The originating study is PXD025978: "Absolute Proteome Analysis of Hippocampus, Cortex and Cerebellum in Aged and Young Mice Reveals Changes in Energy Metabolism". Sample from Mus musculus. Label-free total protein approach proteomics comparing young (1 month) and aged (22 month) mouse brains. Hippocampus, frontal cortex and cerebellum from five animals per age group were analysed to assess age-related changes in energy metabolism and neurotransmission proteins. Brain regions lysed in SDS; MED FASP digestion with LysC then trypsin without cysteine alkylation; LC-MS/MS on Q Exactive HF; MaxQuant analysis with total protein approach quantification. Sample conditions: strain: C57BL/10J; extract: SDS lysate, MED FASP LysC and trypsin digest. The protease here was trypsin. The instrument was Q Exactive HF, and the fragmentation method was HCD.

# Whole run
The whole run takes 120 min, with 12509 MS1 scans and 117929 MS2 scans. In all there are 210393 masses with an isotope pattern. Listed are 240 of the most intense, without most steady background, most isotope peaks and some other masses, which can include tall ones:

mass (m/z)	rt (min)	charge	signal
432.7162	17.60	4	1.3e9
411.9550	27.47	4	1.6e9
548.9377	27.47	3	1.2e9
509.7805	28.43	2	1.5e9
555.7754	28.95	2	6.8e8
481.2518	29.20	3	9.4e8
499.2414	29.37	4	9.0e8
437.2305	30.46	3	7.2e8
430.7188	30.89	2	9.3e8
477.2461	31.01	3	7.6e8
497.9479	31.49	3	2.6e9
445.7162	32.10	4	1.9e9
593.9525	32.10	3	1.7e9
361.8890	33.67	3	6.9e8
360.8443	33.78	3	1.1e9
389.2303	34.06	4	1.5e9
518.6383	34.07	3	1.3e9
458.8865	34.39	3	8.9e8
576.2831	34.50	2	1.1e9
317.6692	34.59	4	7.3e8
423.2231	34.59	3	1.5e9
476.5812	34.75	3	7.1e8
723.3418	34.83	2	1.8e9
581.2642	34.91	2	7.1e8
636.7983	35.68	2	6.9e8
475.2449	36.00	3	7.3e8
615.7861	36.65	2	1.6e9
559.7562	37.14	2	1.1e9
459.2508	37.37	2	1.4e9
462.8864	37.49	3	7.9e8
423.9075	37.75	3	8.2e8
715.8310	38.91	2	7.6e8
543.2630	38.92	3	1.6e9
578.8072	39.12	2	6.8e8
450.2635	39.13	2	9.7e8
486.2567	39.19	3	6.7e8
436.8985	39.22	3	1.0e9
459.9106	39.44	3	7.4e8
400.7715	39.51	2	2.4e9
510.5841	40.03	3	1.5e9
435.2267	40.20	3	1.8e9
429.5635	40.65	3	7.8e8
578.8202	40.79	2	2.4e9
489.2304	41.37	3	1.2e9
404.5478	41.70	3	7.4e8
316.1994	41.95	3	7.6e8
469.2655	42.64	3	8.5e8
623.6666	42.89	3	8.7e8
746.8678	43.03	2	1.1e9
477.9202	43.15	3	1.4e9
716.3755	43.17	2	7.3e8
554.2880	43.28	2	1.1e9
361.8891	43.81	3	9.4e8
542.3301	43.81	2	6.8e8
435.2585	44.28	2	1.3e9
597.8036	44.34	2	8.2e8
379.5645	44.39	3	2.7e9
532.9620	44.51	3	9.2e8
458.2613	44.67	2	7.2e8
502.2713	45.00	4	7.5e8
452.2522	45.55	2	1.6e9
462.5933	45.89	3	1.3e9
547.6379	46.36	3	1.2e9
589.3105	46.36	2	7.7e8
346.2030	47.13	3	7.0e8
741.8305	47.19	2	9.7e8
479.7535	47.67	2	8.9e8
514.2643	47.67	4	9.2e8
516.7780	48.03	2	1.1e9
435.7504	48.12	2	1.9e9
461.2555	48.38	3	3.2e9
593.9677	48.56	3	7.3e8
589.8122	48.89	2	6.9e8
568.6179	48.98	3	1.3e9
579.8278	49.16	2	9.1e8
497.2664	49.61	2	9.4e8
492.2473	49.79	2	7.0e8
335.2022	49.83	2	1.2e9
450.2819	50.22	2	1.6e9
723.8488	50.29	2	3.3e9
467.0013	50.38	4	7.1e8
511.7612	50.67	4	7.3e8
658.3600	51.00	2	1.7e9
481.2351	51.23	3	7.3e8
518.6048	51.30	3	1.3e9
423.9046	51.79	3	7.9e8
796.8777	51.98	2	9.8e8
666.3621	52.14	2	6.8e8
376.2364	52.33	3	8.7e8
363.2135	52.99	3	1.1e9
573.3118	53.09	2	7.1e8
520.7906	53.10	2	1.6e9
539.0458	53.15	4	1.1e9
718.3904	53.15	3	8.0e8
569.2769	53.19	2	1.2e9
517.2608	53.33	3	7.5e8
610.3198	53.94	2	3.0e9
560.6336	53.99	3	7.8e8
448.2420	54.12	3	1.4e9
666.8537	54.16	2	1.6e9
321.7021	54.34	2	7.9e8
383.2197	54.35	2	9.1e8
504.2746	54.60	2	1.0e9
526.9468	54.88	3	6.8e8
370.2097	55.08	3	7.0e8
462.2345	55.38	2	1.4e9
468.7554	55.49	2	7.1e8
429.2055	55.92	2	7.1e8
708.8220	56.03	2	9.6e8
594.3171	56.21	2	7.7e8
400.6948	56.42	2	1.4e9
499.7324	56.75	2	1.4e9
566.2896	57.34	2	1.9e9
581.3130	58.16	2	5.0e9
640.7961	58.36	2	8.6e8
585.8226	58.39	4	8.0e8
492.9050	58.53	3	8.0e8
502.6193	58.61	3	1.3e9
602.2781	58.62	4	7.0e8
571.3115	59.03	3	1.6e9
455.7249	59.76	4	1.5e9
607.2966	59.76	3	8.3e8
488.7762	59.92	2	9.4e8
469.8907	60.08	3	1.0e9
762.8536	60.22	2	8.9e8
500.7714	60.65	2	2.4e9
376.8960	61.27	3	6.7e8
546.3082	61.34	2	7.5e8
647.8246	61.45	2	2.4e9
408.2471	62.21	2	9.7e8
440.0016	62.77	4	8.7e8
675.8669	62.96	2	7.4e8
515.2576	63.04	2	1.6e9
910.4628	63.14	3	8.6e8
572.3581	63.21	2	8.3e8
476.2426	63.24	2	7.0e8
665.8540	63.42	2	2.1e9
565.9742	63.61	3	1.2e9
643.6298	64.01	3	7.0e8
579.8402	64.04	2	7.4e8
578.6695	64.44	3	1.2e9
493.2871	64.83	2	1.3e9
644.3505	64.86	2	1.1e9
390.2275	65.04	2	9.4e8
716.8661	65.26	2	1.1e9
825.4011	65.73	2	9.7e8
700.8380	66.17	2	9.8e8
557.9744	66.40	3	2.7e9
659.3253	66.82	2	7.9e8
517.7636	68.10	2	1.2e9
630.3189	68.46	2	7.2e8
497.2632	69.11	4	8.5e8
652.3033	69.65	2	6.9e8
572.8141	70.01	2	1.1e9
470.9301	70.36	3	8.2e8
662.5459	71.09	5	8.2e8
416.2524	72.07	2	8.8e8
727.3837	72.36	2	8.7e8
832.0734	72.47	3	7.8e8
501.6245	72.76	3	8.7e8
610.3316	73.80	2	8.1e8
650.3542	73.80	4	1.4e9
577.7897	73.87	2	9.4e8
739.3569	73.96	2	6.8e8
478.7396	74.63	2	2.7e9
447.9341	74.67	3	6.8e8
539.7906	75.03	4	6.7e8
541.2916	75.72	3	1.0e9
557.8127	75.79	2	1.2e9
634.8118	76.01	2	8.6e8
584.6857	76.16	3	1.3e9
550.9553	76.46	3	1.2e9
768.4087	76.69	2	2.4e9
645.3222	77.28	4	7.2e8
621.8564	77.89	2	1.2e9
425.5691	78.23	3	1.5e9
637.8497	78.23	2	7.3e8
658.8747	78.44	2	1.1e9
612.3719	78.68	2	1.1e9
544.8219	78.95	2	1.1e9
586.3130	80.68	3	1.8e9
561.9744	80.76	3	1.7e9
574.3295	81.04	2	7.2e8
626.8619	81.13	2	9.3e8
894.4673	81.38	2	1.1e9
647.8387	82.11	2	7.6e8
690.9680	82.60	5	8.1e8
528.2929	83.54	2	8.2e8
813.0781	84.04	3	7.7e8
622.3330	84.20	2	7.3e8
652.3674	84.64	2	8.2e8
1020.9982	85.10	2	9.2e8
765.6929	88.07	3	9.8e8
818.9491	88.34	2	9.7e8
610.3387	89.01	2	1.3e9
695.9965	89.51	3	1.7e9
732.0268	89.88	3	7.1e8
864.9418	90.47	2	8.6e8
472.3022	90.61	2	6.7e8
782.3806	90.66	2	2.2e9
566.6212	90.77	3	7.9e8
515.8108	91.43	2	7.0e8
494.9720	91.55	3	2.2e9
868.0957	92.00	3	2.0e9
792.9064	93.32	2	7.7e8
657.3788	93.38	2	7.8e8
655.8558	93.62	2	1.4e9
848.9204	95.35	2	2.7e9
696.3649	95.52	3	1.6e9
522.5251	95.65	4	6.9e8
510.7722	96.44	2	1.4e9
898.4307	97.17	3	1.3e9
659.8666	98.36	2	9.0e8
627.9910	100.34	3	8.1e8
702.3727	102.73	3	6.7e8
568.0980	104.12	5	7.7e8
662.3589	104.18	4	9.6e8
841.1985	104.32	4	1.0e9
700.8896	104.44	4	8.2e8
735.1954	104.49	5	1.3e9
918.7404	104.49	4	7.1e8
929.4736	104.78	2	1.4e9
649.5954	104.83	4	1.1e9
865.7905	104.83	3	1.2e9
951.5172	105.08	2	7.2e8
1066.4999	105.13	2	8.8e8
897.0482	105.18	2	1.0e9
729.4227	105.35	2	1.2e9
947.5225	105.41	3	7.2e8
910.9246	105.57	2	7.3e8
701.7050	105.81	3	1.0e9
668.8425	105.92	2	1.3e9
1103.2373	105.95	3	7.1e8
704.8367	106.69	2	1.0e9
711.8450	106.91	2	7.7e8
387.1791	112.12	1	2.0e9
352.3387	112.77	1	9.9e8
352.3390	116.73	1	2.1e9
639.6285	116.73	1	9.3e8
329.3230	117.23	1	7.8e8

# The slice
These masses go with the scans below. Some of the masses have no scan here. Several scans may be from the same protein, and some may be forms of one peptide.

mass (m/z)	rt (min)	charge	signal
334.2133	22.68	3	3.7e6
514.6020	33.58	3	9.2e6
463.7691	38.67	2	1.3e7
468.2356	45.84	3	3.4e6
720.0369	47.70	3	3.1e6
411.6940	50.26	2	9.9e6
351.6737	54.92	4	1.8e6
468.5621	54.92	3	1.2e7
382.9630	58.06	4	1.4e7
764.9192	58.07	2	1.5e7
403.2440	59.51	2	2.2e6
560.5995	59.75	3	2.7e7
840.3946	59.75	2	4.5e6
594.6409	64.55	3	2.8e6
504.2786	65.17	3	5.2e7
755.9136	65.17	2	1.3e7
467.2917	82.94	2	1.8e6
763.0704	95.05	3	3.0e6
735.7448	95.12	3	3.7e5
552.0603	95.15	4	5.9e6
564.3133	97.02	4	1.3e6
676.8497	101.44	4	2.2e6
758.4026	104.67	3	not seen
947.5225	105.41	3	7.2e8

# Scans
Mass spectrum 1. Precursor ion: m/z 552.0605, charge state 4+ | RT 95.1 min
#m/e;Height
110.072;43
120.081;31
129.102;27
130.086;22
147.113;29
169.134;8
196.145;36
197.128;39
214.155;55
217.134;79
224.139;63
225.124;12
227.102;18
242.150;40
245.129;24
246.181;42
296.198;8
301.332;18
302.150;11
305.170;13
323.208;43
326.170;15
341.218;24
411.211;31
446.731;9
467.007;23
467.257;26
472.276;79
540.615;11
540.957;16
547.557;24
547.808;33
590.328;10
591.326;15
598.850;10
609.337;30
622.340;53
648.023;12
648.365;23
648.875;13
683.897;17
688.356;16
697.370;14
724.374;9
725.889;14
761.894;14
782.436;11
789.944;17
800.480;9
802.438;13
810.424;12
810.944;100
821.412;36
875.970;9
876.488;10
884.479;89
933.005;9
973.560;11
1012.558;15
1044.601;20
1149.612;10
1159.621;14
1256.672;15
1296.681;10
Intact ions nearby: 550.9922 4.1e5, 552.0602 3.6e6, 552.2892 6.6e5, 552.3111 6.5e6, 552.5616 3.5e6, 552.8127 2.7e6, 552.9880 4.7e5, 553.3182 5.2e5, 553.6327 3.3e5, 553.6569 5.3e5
Interpreted peaks: 147.11 y1, 246.18 y2, 472.28 y4, 609.34 y5, 305.17 y5^2+, 821.41 y7, 411.21 y7^2+, 446.73 y8^2+, 725.89 y13^2+, 782.44 y14^2+, 810.94 y15^2+, 884.48 y16^2+, 933.01 y17^2+, 622.34 y17^3+, 467.01 y17^4+, 242.15 b2, 341.22 b3, 129.10 y1-H2O, 130.09 y1-NH3, 591.33 y5-H2O, 802.44 y15-NH3^2+, 875.97 y16-NH3^2+, 224.14 b2-H2O, 225.12 b2-NH3, 323.21 b3-H2O, 598.85 b11-H2O^2+, 648.88 b12-NH3^2+, 683.90 b13-H2O^2+, 789.94 b15-H2O^2+, 214.16 a2, 547.56 precursor-H2O^4+, 547.81 precursor-NH3^4+, 169.13 internal-VP-CO, 197.13 internal-VP, 217.13 internal-PF-CO, 227.10 internal-PE, 245.13 internal-PF, 302.15 internal-PFG, 326.17 internal-PEV, 110.07 Imm-H, 120.08 Imm-F, 467.26 y17^4+ iso1
Suggested sequence: QLVPFGLVRFGVAPDHPEVK
ID confidence: secure, 99%

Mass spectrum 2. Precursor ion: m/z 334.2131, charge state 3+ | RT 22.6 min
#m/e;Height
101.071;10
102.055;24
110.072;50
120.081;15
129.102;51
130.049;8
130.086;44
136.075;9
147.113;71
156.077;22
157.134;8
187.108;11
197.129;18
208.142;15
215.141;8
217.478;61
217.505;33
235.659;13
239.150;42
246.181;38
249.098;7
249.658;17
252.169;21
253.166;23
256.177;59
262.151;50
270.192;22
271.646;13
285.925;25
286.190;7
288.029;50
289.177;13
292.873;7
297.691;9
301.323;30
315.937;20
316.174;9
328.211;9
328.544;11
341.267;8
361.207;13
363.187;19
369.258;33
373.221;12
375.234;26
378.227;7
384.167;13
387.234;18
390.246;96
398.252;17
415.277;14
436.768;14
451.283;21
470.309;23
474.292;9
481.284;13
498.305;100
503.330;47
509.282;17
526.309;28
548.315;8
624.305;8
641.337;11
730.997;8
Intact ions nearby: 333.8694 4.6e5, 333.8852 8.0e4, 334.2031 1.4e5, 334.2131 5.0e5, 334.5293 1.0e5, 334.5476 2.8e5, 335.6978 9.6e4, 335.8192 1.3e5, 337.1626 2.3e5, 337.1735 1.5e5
Interpreted peaks: 147.11 y1, 390.25 y3, 503.33 y4, 252.17 y4^2+, 451.28 y7^2+, 256.18 b2, 369.26 b3, 498.31 b4, 249.66 b4^2+, 129.10 y1-H2O, 130.09 y1-NH3, 286.19 y2-NH3, 373.22 y3-NH3, 239.15 b2-NH3, 120.08 b2-NH3^2+, 341.27 a3, 470.31 a4, 328.21 precursor-H2O^3+, 270.19 internal-RI, 102.06 Imm-E
Suggested sequence: VRIEISRK
ID confidence: secure, 99%

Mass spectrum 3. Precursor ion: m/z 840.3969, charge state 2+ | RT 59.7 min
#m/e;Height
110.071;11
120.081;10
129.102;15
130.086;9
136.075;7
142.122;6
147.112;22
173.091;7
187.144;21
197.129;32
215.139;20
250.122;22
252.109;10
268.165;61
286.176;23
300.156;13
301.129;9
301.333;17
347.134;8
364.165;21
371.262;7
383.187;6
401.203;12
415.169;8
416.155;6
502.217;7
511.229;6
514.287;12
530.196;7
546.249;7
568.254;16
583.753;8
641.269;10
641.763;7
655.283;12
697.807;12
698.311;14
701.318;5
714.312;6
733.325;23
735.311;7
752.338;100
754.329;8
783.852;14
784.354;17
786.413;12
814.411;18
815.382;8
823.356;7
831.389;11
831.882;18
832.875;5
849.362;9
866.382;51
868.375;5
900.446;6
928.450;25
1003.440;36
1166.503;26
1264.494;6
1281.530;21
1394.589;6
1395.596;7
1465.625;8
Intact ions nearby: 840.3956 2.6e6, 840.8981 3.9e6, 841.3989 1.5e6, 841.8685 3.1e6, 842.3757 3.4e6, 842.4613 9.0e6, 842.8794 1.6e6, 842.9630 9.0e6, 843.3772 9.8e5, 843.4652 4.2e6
Interpreted peaks: 147.11 y1, 250.12 y2, 364.17 y3, 511.23 y4, 568.25 y5, 655.28 y6, 752.34 y7, 866.38 y8, 1003.44 y9, 502.22 y9^2+, 1166.50 y10, 583.75 y10^2+, 1281.53 y11, 641.27 y11^2+, 697.81 y12^2+, 733.33 y13^2+, 783.85 y14^2+, 215.14 b2, 286.18 b3, 514.29 b5, 814.41 b7, 928.45 b8, 129.10 y1-H2O, 130.09 y1-NH3, 347.13 y3-NH3, 735.31 y7-NH3, 849.36 y8-NH3, 1264.49 y11-NH3, 197.13 b2-H2O, 268.17 b3-H2O, 187.14 a2, 786.41 a7, 831.39 precursor-H2O^2+, 831.88 precursor-NH3^2+, 173.09 internal-TA, 252.11 internal-HN, 300.16 internal-ALD, 301.13 internal-YH, 401.20 internal-TALD, 415.17 internal-YHN, 416.16 internal-DYH, 530.20 internal-DYHN, 110.07 Imm-H, 120.08 Imm-F, 136.08 Imm-Y, 698.31 y12^2+ iso1, 784.35 y14^2+ iso1
Suggested sequence: LTALDYHNPSGFNCK
ID confidence: secure, 99%

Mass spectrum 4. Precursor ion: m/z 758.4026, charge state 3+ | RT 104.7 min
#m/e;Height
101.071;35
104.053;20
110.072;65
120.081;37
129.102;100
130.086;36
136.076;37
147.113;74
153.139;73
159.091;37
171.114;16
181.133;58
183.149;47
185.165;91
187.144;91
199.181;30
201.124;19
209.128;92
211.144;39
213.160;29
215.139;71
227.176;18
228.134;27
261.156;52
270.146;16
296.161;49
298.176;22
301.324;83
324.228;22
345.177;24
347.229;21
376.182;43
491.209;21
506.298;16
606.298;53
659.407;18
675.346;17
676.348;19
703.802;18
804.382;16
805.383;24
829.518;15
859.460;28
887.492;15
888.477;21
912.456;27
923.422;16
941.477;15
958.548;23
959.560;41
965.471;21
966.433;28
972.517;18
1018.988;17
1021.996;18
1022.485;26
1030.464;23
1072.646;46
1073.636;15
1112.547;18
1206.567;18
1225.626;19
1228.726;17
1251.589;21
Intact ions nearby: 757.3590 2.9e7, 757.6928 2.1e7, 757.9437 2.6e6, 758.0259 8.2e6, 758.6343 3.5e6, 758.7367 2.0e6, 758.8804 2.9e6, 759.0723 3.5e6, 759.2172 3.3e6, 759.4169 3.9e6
Interpreted peaks: 147.11 y1, 261.16 y2, 1112.55 y9, 1225.63 y10, 215.14 b2, 129.10 y1-H2O, 130.09 y1-NH3, 941.48 b16-H2O^2+, 187.14 a2, 101.07 Imm-Q, 110.07 Imm-H, 136.08 Imm-Y
Suggested sequence: TLVQQLYTTLCIEQHQLNK
ID confidence: probable, 90%

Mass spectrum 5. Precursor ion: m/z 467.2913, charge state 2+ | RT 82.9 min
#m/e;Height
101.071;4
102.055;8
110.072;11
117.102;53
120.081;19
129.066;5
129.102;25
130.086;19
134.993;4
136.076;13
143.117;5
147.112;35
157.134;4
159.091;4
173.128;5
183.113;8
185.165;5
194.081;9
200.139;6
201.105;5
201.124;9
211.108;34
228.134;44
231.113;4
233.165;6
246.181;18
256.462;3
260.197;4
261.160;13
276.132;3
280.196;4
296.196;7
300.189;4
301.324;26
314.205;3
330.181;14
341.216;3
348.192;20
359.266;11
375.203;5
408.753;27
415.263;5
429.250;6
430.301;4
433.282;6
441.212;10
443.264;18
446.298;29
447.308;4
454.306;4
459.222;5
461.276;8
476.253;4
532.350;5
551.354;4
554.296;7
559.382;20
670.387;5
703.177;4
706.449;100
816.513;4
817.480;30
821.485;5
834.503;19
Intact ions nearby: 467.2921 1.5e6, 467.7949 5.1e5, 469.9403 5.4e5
Interpreted peaks: 147.11 y1, 246.18 y2, 359.27 y3, 446.30 y4, 559.38 y5, 280.20 y5^2+, 706.45 y6, 834.50 y7, 228.13 b2, 375.20 b3, 129.10 y1-H2O, 130.09 y1-NH3, 817.48 y7-NH3, 408.75 y7-H2O^2+, 211.11 b2-NH3, 670.39 b6-H2O, 200.14 a2, 173.13 internal-LS-CO, 183.11 internal-LS-H2O, 201.12 internal-LS, 233.17 internal-FL-CO, 261.16 internal-FL, 296.20 internal-LSL-H2O, 300.19 internal-SLV, 314.21 internal-LSL, 330.18 internal-FLS-H2O, 348.19 internal-FLS, 461.28 internal-FLSL, 476.25 internal-QFLS, 101.07 Imm-Q, 120.08 Imm-F
Suggested sequence: VQFLSLVK
ID confidence: secure, 99%

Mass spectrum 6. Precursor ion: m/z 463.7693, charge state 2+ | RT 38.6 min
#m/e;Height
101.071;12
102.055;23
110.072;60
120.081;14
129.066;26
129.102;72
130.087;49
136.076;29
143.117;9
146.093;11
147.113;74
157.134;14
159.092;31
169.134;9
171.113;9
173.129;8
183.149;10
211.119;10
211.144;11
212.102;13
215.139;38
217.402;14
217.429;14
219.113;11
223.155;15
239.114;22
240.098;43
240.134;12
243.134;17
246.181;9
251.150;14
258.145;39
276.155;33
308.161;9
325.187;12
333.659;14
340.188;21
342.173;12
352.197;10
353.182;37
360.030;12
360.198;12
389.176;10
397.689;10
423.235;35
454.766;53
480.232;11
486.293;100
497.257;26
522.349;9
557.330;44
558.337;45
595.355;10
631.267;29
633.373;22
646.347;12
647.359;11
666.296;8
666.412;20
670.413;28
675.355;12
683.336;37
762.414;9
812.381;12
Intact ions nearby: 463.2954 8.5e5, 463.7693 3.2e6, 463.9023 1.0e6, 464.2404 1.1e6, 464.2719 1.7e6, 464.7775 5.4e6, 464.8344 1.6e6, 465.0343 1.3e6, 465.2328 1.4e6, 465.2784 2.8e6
Interpreted peaks: 147.11 y1, 276.16 y2, 486.29 y4, 557.33 y5, 670.41 y6, 129.10 y1-H2O, 130.09 y1-NH3, 258.15 y2-H2O, 239.11 b2-H2O, 240.10 b2-NH3, 352.20 b3-H2O, 353.18 b3-NH3, 423.24 b4-H2O, 633.37 b6-H2O, 762.41 b7-H2O, 101.07 a1, 454.77 precursor-H2O^2+, 183.15 internal-PL-CO, 211.14 internal-PL, 215.14 internal-LE-CO, 243.13 internal-LE, 340.19 internal-PLE, 102.06 Imm-E
Suggested sequence: QQLAPLEK
ID confidence: secure, 99%

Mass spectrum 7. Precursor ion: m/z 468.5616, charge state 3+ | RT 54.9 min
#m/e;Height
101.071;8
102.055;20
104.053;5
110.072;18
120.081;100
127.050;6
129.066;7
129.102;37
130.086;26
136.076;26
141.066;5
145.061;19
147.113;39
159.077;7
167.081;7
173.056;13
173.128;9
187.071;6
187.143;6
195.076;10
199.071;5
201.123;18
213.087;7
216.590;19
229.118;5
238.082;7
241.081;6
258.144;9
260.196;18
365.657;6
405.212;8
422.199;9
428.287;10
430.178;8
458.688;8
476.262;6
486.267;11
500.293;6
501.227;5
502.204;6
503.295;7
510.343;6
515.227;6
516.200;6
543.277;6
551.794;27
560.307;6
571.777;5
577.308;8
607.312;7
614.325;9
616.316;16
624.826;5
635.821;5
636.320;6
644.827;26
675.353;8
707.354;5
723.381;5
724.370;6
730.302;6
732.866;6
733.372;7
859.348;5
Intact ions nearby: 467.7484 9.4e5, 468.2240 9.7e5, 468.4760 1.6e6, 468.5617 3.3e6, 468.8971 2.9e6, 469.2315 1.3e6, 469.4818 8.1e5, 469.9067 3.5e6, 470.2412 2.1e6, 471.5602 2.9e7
Interpreted peaks: 147.11 y1, 260.20 y2, 187.14 y3^2+, 510.34 y4, 500.29 y8^2+, 551.79 y9^2+, 616.32 y10^2+, 644.83 y11^2+, 173.06 b2, 516.20 b9^2+, 129.10 y1-H2O, 130.09 y1-NH3, 543.28 y9-NH3^2+, 607.31 y10-H2O^2+, 635.82 y11-H2O^2+, 636.32 y11-NH3^2+, 145.06 a2, 159.08 internal-GE-CO, 187.07 internal-GE, 102.06 Imm-E, 110.07 Imm-H, 120.08 Imm-F
Suggested sequence: N(+0.98)GECFRADHLLK
ID confidence: secure, 99%

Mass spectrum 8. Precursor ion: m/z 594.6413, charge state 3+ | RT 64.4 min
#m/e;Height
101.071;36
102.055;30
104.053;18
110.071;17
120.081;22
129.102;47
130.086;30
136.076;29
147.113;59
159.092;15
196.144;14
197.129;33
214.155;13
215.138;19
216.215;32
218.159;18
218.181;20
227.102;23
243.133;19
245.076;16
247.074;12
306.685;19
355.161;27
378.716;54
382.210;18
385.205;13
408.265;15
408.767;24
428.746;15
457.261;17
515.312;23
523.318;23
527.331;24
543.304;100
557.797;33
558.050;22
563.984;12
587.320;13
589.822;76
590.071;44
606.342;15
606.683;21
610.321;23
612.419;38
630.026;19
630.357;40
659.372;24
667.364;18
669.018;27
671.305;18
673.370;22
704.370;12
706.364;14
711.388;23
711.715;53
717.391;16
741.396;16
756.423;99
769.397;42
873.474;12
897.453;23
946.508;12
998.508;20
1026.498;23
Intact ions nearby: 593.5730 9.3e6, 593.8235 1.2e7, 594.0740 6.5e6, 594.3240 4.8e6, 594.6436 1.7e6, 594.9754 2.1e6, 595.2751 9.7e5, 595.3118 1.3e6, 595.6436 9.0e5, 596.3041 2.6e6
Interpreted peaks: 147.11 y1, 659.37 y6, 756.42 y7, 378.72 y7^2+, 543.30 b4, 769.40 b6, 385.21 b6^2+, 897.45 b7, 1026.50 b8, 129.10 y1-H2O, 130.09 y1-NH3, 515.31 a4, 998.51 a8, 355.16 internal-PEQ, 382.21 internal-PGVQ, 610.32 internal-PGVQLD, 101.07 Imm-Q, 102.06 Imm-E, 159.09 Imm-W
Suggested sequence: SRLWPEQEPGVQLDK
ID confidence: probable, 90%

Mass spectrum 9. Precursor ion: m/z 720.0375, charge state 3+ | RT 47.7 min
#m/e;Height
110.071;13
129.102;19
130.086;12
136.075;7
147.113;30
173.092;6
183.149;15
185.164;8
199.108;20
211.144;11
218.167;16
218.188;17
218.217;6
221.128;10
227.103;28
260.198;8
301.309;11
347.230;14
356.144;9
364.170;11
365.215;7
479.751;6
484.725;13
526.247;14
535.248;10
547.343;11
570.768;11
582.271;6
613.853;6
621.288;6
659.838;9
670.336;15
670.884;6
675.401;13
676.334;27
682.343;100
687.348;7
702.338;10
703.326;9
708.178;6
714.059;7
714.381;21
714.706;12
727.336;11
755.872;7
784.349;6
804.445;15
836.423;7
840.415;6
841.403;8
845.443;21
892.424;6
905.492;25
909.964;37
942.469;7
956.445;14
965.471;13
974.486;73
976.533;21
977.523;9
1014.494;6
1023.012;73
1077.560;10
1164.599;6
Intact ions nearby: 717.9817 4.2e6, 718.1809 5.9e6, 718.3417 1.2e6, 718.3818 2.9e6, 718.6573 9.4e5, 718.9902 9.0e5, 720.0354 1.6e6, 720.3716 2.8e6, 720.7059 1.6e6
Interpreted peaks: 147.11 y1, 260.20 y2, 347.23 y3, 547.34 y5, 675.40 y6, 804.45 y7, 905.49 y8, 976.53 y9, 1164.60 y11, 659.84 y13^2+, 845.44 y16^2+, 909.96 y17^2+, 974.49 y18^2+, 1023.01 y19^2+, 682.34 y19^3+, 211.14 b2, 840.42 b7, 129.10 y1-H2O, 130.09 y1-NH3, 965.47 y18-H2O^2+, 1014.49 y19-NH3^2+, 183.15 a2, 173.09 internal-TA, 199.11 internal-PE-CO, 227.10 internal-PE, 356.14 internal-PEE, 727.34 internal-PEESRQ
Suggested sequence: IPEESRQPGSTATEQSLSLK
ID confidence: secure, 99%

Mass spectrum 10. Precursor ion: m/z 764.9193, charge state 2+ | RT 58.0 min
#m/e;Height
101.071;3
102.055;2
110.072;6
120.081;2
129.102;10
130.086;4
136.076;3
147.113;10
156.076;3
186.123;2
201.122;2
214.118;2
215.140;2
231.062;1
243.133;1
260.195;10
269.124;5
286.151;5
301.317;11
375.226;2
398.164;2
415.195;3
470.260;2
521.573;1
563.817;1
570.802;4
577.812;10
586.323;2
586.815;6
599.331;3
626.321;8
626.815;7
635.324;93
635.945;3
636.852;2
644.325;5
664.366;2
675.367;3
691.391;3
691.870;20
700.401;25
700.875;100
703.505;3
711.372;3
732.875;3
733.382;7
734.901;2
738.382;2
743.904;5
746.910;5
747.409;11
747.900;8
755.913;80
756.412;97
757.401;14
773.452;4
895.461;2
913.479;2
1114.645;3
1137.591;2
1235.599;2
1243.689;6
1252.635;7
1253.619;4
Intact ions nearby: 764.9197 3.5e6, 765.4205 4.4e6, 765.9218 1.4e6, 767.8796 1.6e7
Interpreted peaks: 147.11 y1, 260.20 y2, 375.23 y3, 773.45 y6, 1114.65 y9, 1243.69 y10, 700.40 y11^2+, 286.15 b2, 415.20 b3, 577.81 b9^2+, 635.32 b10^2+, 691.87 b11^2+, 129.10 y1-H2O, 130.09 y1-NH3, 691.39 y11-H2O^2+, 269.12 b2-NH3, 398.16 b3-NH3, 738.38 b6-H2O, 895.46 b7-NH3, 1137.59 b9-NH3, 1252.64 b10-NH3, 626.32 b10-H2O^2+, 626.82 b10-NH3^2+, 102.06 a1, 755.91 precursor-H2O^2+, 756.41 precursor-NH3^2+, 215.14 internal-EL-CO, 243.13 internal-EL
Suggested sequence: ERELVERLEDLK
ID confidence: secure, 99%

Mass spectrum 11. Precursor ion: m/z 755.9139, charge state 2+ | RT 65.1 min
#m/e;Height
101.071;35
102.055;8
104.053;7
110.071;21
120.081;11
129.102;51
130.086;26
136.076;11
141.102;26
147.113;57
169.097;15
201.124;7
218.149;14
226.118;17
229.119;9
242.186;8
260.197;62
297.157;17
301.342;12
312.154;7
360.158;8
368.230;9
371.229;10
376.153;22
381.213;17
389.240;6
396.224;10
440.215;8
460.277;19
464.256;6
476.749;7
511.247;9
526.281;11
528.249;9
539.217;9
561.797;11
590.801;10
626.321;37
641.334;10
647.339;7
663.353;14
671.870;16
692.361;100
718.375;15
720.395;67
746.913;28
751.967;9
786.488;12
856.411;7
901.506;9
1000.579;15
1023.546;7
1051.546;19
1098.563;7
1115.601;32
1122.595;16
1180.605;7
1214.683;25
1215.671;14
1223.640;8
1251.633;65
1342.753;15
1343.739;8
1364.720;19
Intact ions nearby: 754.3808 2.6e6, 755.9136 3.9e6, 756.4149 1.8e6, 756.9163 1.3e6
Interpreted peaks: 147.11 y1, 260.20 y2, 389.24 y3, 460.28 y4, 786.49 y7, 901.51 y8, 1000.58 y9, 1115.60 y10, 1214.68 y11, 671.87 y12^2+, 720.40 y13^2+, 169.10 b2, 297.16 b3, 396.22 b4, 511.25 b5, 476.75 b9^2+, 1051.55 b10, 526.28 b10^2+, 1122.60 b11, 561.80 b11^2+, 1251.63 b12, 626.32 b12^2+, 1364.72 b13, 129.10 y1-H2O, 130.09 y1-NH3, 242.19 y2-H2O, 371.23 y3-H2O, 663.35 y12-NH3^2+, 141.10 a2, 368.23 a4, 1223.64 a12, 746.91 precursor-H2O^2+, 226.12 internal-PQ, 440.22 internal-PQVD, 101.07 Imm-Q, 102.06 Imm-E
Suggested sequence: APQVDVDRAVAELK
ID confidence: secure, 99%

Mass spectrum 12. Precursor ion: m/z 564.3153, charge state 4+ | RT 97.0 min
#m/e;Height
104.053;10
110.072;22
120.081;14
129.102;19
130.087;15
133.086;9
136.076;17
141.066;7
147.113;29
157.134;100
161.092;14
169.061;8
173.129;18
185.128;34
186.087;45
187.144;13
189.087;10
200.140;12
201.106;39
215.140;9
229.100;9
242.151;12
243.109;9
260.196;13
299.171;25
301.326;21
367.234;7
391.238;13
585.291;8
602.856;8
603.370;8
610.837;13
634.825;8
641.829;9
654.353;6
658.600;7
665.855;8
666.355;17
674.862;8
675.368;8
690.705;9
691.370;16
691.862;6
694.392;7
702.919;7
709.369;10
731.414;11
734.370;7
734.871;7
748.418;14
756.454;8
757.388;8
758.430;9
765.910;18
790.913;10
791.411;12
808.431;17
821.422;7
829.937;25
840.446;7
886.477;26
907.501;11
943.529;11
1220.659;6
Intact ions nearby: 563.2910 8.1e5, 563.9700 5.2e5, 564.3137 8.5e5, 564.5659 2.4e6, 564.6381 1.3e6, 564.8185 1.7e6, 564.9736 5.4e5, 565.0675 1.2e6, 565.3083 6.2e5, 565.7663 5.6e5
Interpreted peaks: 147.11 y1, 260.20 y2, 391.24 y3, 709.37 y11^2+, 765.91 y12^2+, 829.94 y13^2+, 886.48 y14^2+, 690.71 y17^3+, 185.13 b2, 129.10 y1-H2O, 130.09 y1-NH3, 757.39 y12-NH3^2+, 821.42 y13-NH3^2+, 157.13 a2, 299.17 internal-LAN, 104.05 Imm-M, 110.07 Imm-H, 136.08 Imm-Y
Suggested sequence: ALANLLQIQRHDDYLVMLK
ID confidence: probable, 90%

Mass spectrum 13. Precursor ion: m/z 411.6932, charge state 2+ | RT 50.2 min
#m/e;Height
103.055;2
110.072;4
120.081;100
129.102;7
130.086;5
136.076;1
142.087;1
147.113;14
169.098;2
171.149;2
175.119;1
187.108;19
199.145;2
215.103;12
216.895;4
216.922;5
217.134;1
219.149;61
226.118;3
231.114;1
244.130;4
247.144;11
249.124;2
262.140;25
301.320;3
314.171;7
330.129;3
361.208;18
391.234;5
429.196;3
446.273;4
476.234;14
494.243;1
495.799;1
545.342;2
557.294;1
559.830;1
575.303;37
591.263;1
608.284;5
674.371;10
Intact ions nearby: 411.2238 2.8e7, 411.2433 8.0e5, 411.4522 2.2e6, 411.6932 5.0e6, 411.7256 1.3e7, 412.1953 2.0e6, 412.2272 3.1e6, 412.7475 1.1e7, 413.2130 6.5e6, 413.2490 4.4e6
Interpreted peaks: 147.11 y1, 391.23 y3, 494.24 y4, 608.28 y5, 215.10 b2, 129.10 y1-H2O, 130.09 y1-NH3, 476.23 y4-H2O, 591.26 y5-NH3, 187.11 a2, 120.08 Imm-F
Suggested sequence: DVNCPFK
ID confidence: secure, 98%

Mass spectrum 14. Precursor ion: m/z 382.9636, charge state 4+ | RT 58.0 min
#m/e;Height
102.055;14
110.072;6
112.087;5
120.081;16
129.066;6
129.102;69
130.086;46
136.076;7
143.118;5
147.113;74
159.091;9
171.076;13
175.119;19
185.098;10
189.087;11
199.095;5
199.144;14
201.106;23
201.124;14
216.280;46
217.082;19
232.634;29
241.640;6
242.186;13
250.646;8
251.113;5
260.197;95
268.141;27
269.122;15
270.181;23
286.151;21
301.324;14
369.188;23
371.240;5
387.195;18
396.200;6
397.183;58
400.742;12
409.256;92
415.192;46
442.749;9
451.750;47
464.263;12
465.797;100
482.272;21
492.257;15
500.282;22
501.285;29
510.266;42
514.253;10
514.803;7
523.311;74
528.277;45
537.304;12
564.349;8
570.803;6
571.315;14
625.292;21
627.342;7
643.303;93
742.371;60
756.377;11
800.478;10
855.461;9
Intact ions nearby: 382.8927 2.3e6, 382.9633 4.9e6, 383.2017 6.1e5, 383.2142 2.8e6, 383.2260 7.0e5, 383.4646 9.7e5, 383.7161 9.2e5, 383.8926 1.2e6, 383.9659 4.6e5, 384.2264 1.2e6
The same neutral mass as scan 10, at another charge and at about the same time. Recurring here: that scan's b2, b3, y1 and y2.
Interpreted peaks: 147.11 y1, 260.20 y2, 451.75 y7^2+, 501.29 y8^2+, 286.15 b2, 415.19 b3, 528.28 b4, 627.34 b5, 129.10 y1-H2O, 130.09 y1-NH3, 242.19 y2-H2O, 442.75 y7-H2O^2+, 268.14 b2-H2O, 269.12 b2-NH3, 397.18 b3-H2O, 199.10 b3-H2O^2+, 510.27 b4-H2O, 102.06 a1, 387.20 a3, 500.28 a4, 112.09 Imm-R-NH3
Suggested sequence: ERELVERLEDLK
ID confidence: secure, 99%

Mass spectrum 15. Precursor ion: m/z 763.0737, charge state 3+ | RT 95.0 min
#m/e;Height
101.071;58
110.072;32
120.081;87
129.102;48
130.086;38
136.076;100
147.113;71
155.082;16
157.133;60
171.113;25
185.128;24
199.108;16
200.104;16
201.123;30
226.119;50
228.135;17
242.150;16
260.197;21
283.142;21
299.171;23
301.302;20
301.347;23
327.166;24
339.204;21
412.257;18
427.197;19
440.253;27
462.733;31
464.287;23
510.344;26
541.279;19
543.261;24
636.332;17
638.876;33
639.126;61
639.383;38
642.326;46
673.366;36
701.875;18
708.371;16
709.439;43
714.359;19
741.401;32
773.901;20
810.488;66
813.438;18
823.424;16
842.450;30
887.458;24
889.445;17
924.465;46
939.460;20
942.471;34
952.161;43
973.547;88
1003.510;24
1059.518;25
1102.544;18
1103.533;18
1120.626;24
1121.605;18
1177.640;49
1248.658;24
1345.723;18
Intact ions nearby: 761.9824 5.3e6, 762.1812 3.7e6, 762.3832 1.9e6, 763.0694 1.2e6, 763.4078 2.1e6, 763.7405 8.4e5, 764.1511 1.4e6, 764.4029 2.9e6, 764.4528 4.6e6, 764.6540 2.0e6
Interpreted peaks: 147.11 y1, 260.20 y2, 510.34 y4, 709.44 y6, 810.49 y7, 973.55 y8, 1120.63 y9, 1177.64 y10, 1248.66 y11, 1345.72 y12, 673.37 y12^2+, 701.88 y13^2+, 773.90 y15^2+, 823.42 y16^2+, 924.47 y18^2+, 199.11 b2, 327.17 b3, 440.25 b4, 543.26 b5, 642.33 b6, 741.40 b7, 942.47 b10, 129.10 y1-H2O, 130.09 y1-NH3, 171.11 a2, 299.17 a3, 412.26 a4, 155.08 internal-GP, 200.10 internal-AQ, 226.12 internal-PQ, 242.15 internal-QI, 283.14 internal-GPAG, 339.20 internal-PQI, 541.28 internal-PQICV, 101.07 Imm-Q, 110.07 Imm-H, 120.08 Imm-F, 136.08 Imm-Y
Suggested sequence: TPQICVVGSGPAGFYTAQHLLK
ID confidence: probable, 90%

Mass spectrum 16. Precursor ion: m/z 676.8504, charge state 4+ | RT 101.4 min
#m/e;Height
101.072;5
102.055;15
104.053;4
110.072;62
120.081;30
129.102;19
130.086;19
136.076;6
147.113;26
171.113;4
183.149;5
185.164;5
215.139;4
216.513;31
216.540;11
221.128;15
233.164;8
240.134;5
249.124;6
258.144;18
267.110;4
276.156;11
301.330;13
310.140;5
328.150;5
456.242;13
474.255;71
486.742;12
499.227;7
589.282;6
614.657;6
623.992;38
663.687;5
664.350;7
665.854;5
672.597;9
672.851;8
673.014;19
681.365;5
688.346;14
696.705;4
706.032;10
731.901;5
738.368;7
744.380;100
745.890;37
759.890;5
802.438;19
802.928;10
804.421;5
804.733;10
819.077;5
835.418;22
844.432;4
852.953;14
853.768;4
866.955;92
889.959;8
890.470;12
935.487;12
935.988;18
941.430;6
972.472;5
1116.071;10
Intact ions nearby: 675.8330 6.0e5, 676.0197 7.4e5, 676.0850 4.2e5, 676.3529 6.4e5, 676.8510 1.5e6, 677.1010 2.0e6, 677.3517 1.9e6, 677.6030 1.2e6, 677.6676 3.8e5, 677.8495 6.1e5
Interpreted peaks: 147.11 y1, 276.16 y2, 474.26 y4, 589.28 y5, 688.35 y6, 835.42 y7, 972.47 y8, 486.74 y8^2+, 258.14 b3, 681.37 b12^2+, 745.89 b13^2+, 802.44 b14^2+, 866.96 b15^2+, 935.49 b16^2+, 623.99 b16^3+, 673.01 b17^3+, 706.03 b18^3+, 1116.07 b19^2+, 744.38 b19^3+, 129.10 y1-H2O, 130.09 y1-NH3, 456.24 y4-H2O, 240.13 b3-H2O, 672.85 b12-NH3^2+, 672.60 precursor-NH3^4+, 171.11 internal-GL, 221.13 internal-FT-CO, 249.12 internal-FT, 267.11 internal-EH, 310.14 internal-PTE-H2O, 328.15 internal-PTE, 499.23 internal-HFVD, 102.06 Imm-E, 104.05 Imm-M, 110.07 Imm-H, 120.08 Imm-F, 935.99 b16^2+ iso1
Suggested sequence: SGLIRVREFTMAEIEHFVDPTEK
ID confidence: secure, 99%

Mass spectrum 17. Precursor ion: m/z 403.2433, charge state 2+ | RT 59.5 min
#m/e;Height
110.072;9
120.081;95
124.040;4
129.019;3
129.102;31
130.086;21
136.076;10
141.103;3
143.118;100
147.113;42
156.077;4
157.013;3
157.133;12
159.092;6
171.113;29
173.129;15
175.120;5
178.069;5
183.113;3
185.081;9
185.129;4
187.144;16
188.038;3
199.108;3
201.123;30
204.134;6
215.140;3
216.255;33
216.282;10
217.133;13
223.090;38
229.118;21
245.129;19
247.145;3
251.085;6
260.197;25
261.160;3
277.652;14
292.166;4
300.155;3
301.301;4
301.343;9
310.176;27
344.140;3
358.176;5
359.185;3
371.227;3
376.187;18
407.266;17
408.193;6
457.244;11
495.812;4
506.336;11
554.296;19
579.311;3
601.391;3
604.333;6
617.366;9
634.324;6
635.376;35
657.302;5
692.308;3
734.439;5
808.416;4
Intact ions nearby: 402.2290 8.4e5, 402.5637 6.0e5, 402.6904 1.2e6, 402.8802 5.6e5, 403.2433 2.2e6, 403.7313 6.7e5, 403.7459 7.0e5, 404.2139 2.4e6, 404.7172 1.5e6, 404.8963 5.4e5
Interpreted peaks: 147.11 y1, 260.20 y2, 407.27 y3, 506.34 y4, 635.38 y5, 734.44 y6, 171.11 b2, 300.16 b3, 129.10 y1-H2O, 130.09 y1-NH3, 617.37 y5-H2O, 143.12 a2, 201.12 internal-VE-CO, 229.12 internal-VE, 247.15 internal-VF, 261.16 internal-FL, 358.18 internal-EVF-H2O, 376.19 internal-EVF, 120.08 Imm-F
Suggested sequence: AVEVFLK
ID confidence: secure, 99%

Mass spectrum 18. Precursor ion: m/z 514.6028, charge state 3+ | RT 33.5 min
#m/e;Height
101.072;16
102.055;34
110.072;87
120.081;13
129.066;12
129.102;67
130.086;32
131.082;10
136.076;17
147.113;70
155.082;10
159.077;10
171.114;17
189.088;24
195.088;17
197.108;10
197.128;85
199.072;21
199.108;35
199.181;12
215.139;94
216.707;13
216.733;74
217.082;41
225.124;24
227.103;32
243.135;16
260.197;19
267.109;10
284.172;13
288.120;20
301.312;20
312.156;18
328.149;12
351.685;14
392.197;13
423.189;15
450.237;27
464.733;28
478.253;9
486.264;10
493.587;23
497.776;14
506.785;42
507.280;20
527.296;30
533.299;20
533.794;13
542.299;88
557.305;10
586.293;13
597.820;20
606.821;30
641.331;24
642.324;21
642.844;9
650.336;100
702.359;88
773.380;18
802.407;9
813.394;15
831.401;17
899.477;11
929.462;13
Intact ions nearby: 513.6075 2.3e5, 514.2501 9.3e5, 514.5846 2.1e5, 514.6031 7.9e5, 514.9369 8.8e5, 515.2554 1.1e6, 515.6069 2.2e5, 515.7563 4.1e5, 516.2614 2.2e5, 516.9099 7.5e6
Interpreted peaks: 147.11 y1, 284.17 y2, 527.30 y5, 642.32 y6, 899.48 y8, 450.24 y8^2+, 506.79 y9^2+, 542.30 y10^2+, 606.82 y11^2+, 650.34 y12^2+, 243.14 b2, 586.29 b11^2+, 129.10 y1-H2O, 130.09 y1-NH3, 497.78 y9-H2O^2+, 533.30 y10-H2O^2+, 533.79 y10-NH3^2+, 597.82 y11-H2O^2+, 641.33 y12-H2O^2+, 225.12 b2-H2O, 312.16 b3-H2O, 102.06 a1, 215.14 a2, 189.09 internal-SE-CO, 199.07 internal-SE-H2O, 217.08 internal-SE, 288.12 internal-SEA, 486.26 internal-LTRN(+0.98), 110.07 Imm-H
Suggested sequence: ELSEALTRN(+0.98)GVSHK
ID confidence: probable, 90%

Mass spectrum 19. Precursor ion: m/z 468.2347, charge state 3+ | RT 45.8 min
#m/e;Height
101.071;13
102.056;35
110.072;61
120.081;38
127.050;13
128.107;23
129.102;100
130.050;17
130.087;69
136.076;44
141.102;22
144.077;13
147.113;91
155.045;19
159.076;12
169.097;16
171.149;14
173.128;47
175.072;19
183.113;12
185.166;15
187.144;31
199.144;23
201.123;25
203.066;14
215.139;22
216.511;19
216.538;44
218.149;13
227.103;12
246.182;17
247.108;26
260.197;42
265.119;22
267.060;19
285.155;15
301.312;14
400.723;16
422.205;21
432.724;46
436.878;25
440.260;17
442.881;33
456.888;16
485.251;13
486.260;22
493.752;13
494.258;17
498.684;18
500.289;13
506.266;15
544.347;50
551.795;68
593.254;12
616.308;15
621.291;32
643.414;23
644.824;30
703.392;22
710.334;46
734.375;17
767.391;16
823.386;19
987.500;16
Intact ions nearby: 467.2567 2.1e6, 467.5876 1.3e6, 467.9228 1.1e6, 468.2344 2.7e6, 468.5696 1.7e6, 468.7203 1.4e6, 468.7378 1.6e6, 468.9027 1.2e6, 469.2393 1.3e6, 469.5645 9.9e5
Against scan 7, the neutral mass is about 0.98 Da lighter. Shared peaks include scan 7's y1, y2, y3^2+, y8^2+, y9^2+, y10^2+ and y11^2+.
Interpreted peaks: 147.11 y1, 260.20 y2, 187.14 y3^2+, 500.29 y8^2+, 551.80 y9^2+, 616.31 y10^2+, 644.82 y11^2+, 129.10 y1-H2O, 130.09 y1-NH3, 155.05 b2-NH3, 144.08 a2, 102.06 Imm-E, 110.07 Imm-H, 120.08 Imm-F
Suggested sequence: NGECFRADHLLK
ID confidence: secure, 99%

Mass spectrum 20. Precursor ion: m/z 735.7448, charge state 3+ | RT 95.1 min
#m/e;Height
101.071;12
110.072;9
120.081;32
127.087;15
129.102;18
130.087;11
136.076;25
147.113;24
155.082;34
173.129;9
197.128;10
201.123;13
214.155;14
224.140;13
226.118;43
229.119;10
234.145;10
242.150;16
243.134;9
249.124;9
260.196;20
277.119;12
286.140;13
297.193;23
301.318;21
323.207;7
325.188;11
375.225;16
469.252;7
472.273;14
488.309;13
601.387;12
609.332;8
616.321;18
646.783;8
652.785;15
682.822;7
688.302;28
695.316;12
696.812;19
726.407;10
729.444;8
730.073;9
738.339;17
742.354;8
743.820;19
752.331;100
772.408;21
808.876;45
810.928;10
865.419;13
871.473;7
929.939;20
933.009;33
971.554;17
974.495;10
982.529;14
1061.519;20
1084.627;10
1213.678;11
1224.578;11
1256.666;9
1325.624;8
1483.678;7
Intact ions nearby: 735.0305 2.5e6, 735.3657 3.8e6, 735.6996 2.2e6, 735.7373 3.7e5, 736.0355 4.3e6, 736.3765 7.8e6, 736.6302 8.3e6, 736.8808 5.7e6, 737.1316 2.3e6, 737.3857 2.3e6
Same neutral mass as scan 1, in a different charge state and at about the same time. Recurring here: scan 1's b2, y1, y4, y5 and y17^2+.
Interpreted peaks: 147.11 y1, 375.23 y3, 472.27 y4, 609.33 y5, 933.01 y17^2+, 982.53 y18^2+, 242.15 b2, 129.10 y1-H2O, 130.09 y1-NH3, 974.50 y9-NH3, 224.14 b2-H2O, 323.21 b3-H2O, 101.07 a1, 214.16 a2, 730.07 precursor-NH3^3+, 110.07 Imm-H, 120.08 Imm-F
Suggested sequence: QLVPFGLVRFGVAPDHPEVK
ID confidence: probable, 90%
Another precursor seems to contribute: GPAVGIDLGTTYSCVGVFQHGK, 3+, precursor 736.04. Ions: 155.08 b2, 226.12 b3, 325.19 b4, 469.25 y4, 616.32 y5, 772.41 y7, 871.47 y8, 1061.52 y10, 1224.58 y11, 1325.62 y12

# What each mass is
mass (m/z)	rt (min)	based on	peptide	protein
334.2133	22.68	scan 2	VRIEISRK	Mcu
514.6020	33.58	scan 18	ELSEALTRN(+0.98)GVSHK	Gars1
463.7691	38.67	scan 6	QQLAPLEK	Mcu
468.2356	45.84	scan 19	NGECFRADHLLK	Gars1
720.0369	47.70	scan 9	IPEESRQPGSTATEQSLSLK	Kndc1
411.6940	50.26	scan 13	DVNCPFK	RTRAF
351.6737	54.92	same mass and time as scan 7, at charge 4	N(+0.98)GECFRADHLLK	Gars1
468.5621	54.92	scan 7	N(+0.98)GECFRADHLLK	Gars1
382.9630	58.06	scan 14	ERELVERLEDLK	Mcu
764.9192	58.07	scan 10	ERELVERLEDLK	Mcu
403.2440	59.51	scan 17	AVEVFLK	Kndc1
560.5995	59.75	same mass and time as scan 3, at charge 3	LTALDYHNPSGFNCK	RTRAF
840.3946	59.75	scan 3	LTALDYHNPSGFNCK	RTRAF
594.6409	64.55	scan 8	SRLWPEQEPGVQLDK	Kndc1
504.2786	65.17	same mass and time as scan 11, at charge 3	APQVDVDRAVAELK	Gars1
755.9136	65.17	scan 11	APQVDVDRAVAELK	Gars1
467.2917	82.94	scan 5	VQFLSLVK	Kndc1
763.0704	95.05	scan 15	TPQICVVGSGPAGFYTAQHLLK	Fdxr
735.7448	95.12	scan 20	QLVPFGLVRFGVAPDHPEVK	Fdxr
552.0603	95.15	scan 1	QLVPFGLVRFGVAPDHPEVK	Fdxr
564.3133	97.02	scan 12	ALANLLQIQRHDDYLVMLK	RTRAF
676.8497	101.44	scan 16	SGLIRVREFTMAEIEHFVDPTEK	Gars1
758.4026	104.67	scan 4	TLVQQLYTTLCIEQHQLNK	Mcu
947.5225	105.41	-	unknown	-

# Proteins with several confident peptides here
- Scans 1, 15 and 20: 2 peptides of NADPH:adrenodoxin oxidoreductase, mitochondrial (Fdxr, Q61578). These scans cover residues 40-61 and 74-93 of its 494 residues.
- Scans 2, 4, 6, 10 and 14: 4 peptides of Calcium uniporter protein, mitochondrial (Mcu, Q3UMR5). These scans cover residues 180-226 of its 350 residues.
- Scans 3, 12 and 13: 3 peptides of RNA transcription, translation and transport factor protein (RTRAF, Q9CQE8). These scans cover residues 6-20, 66-72 and 136-154 of its 244 residues.
- Scans 5, 8, 9 and 17: 4 peptides of Kinase non-catalytic C-lobe domain-containing protein 1 (Kndc1, Q0KK55). These scans cover residues 371-385, 440-459, 1173-1180 and 1611-1617 of its 1742 residues.
- Scans 7, 11, 16, 18 and 19: 4 peptides of Glycine--tRNA ligase (Gars1, Q9CZD3). These scans cover residues 76-89, 198-209, 328-350 and 623-636 of its 729 residues.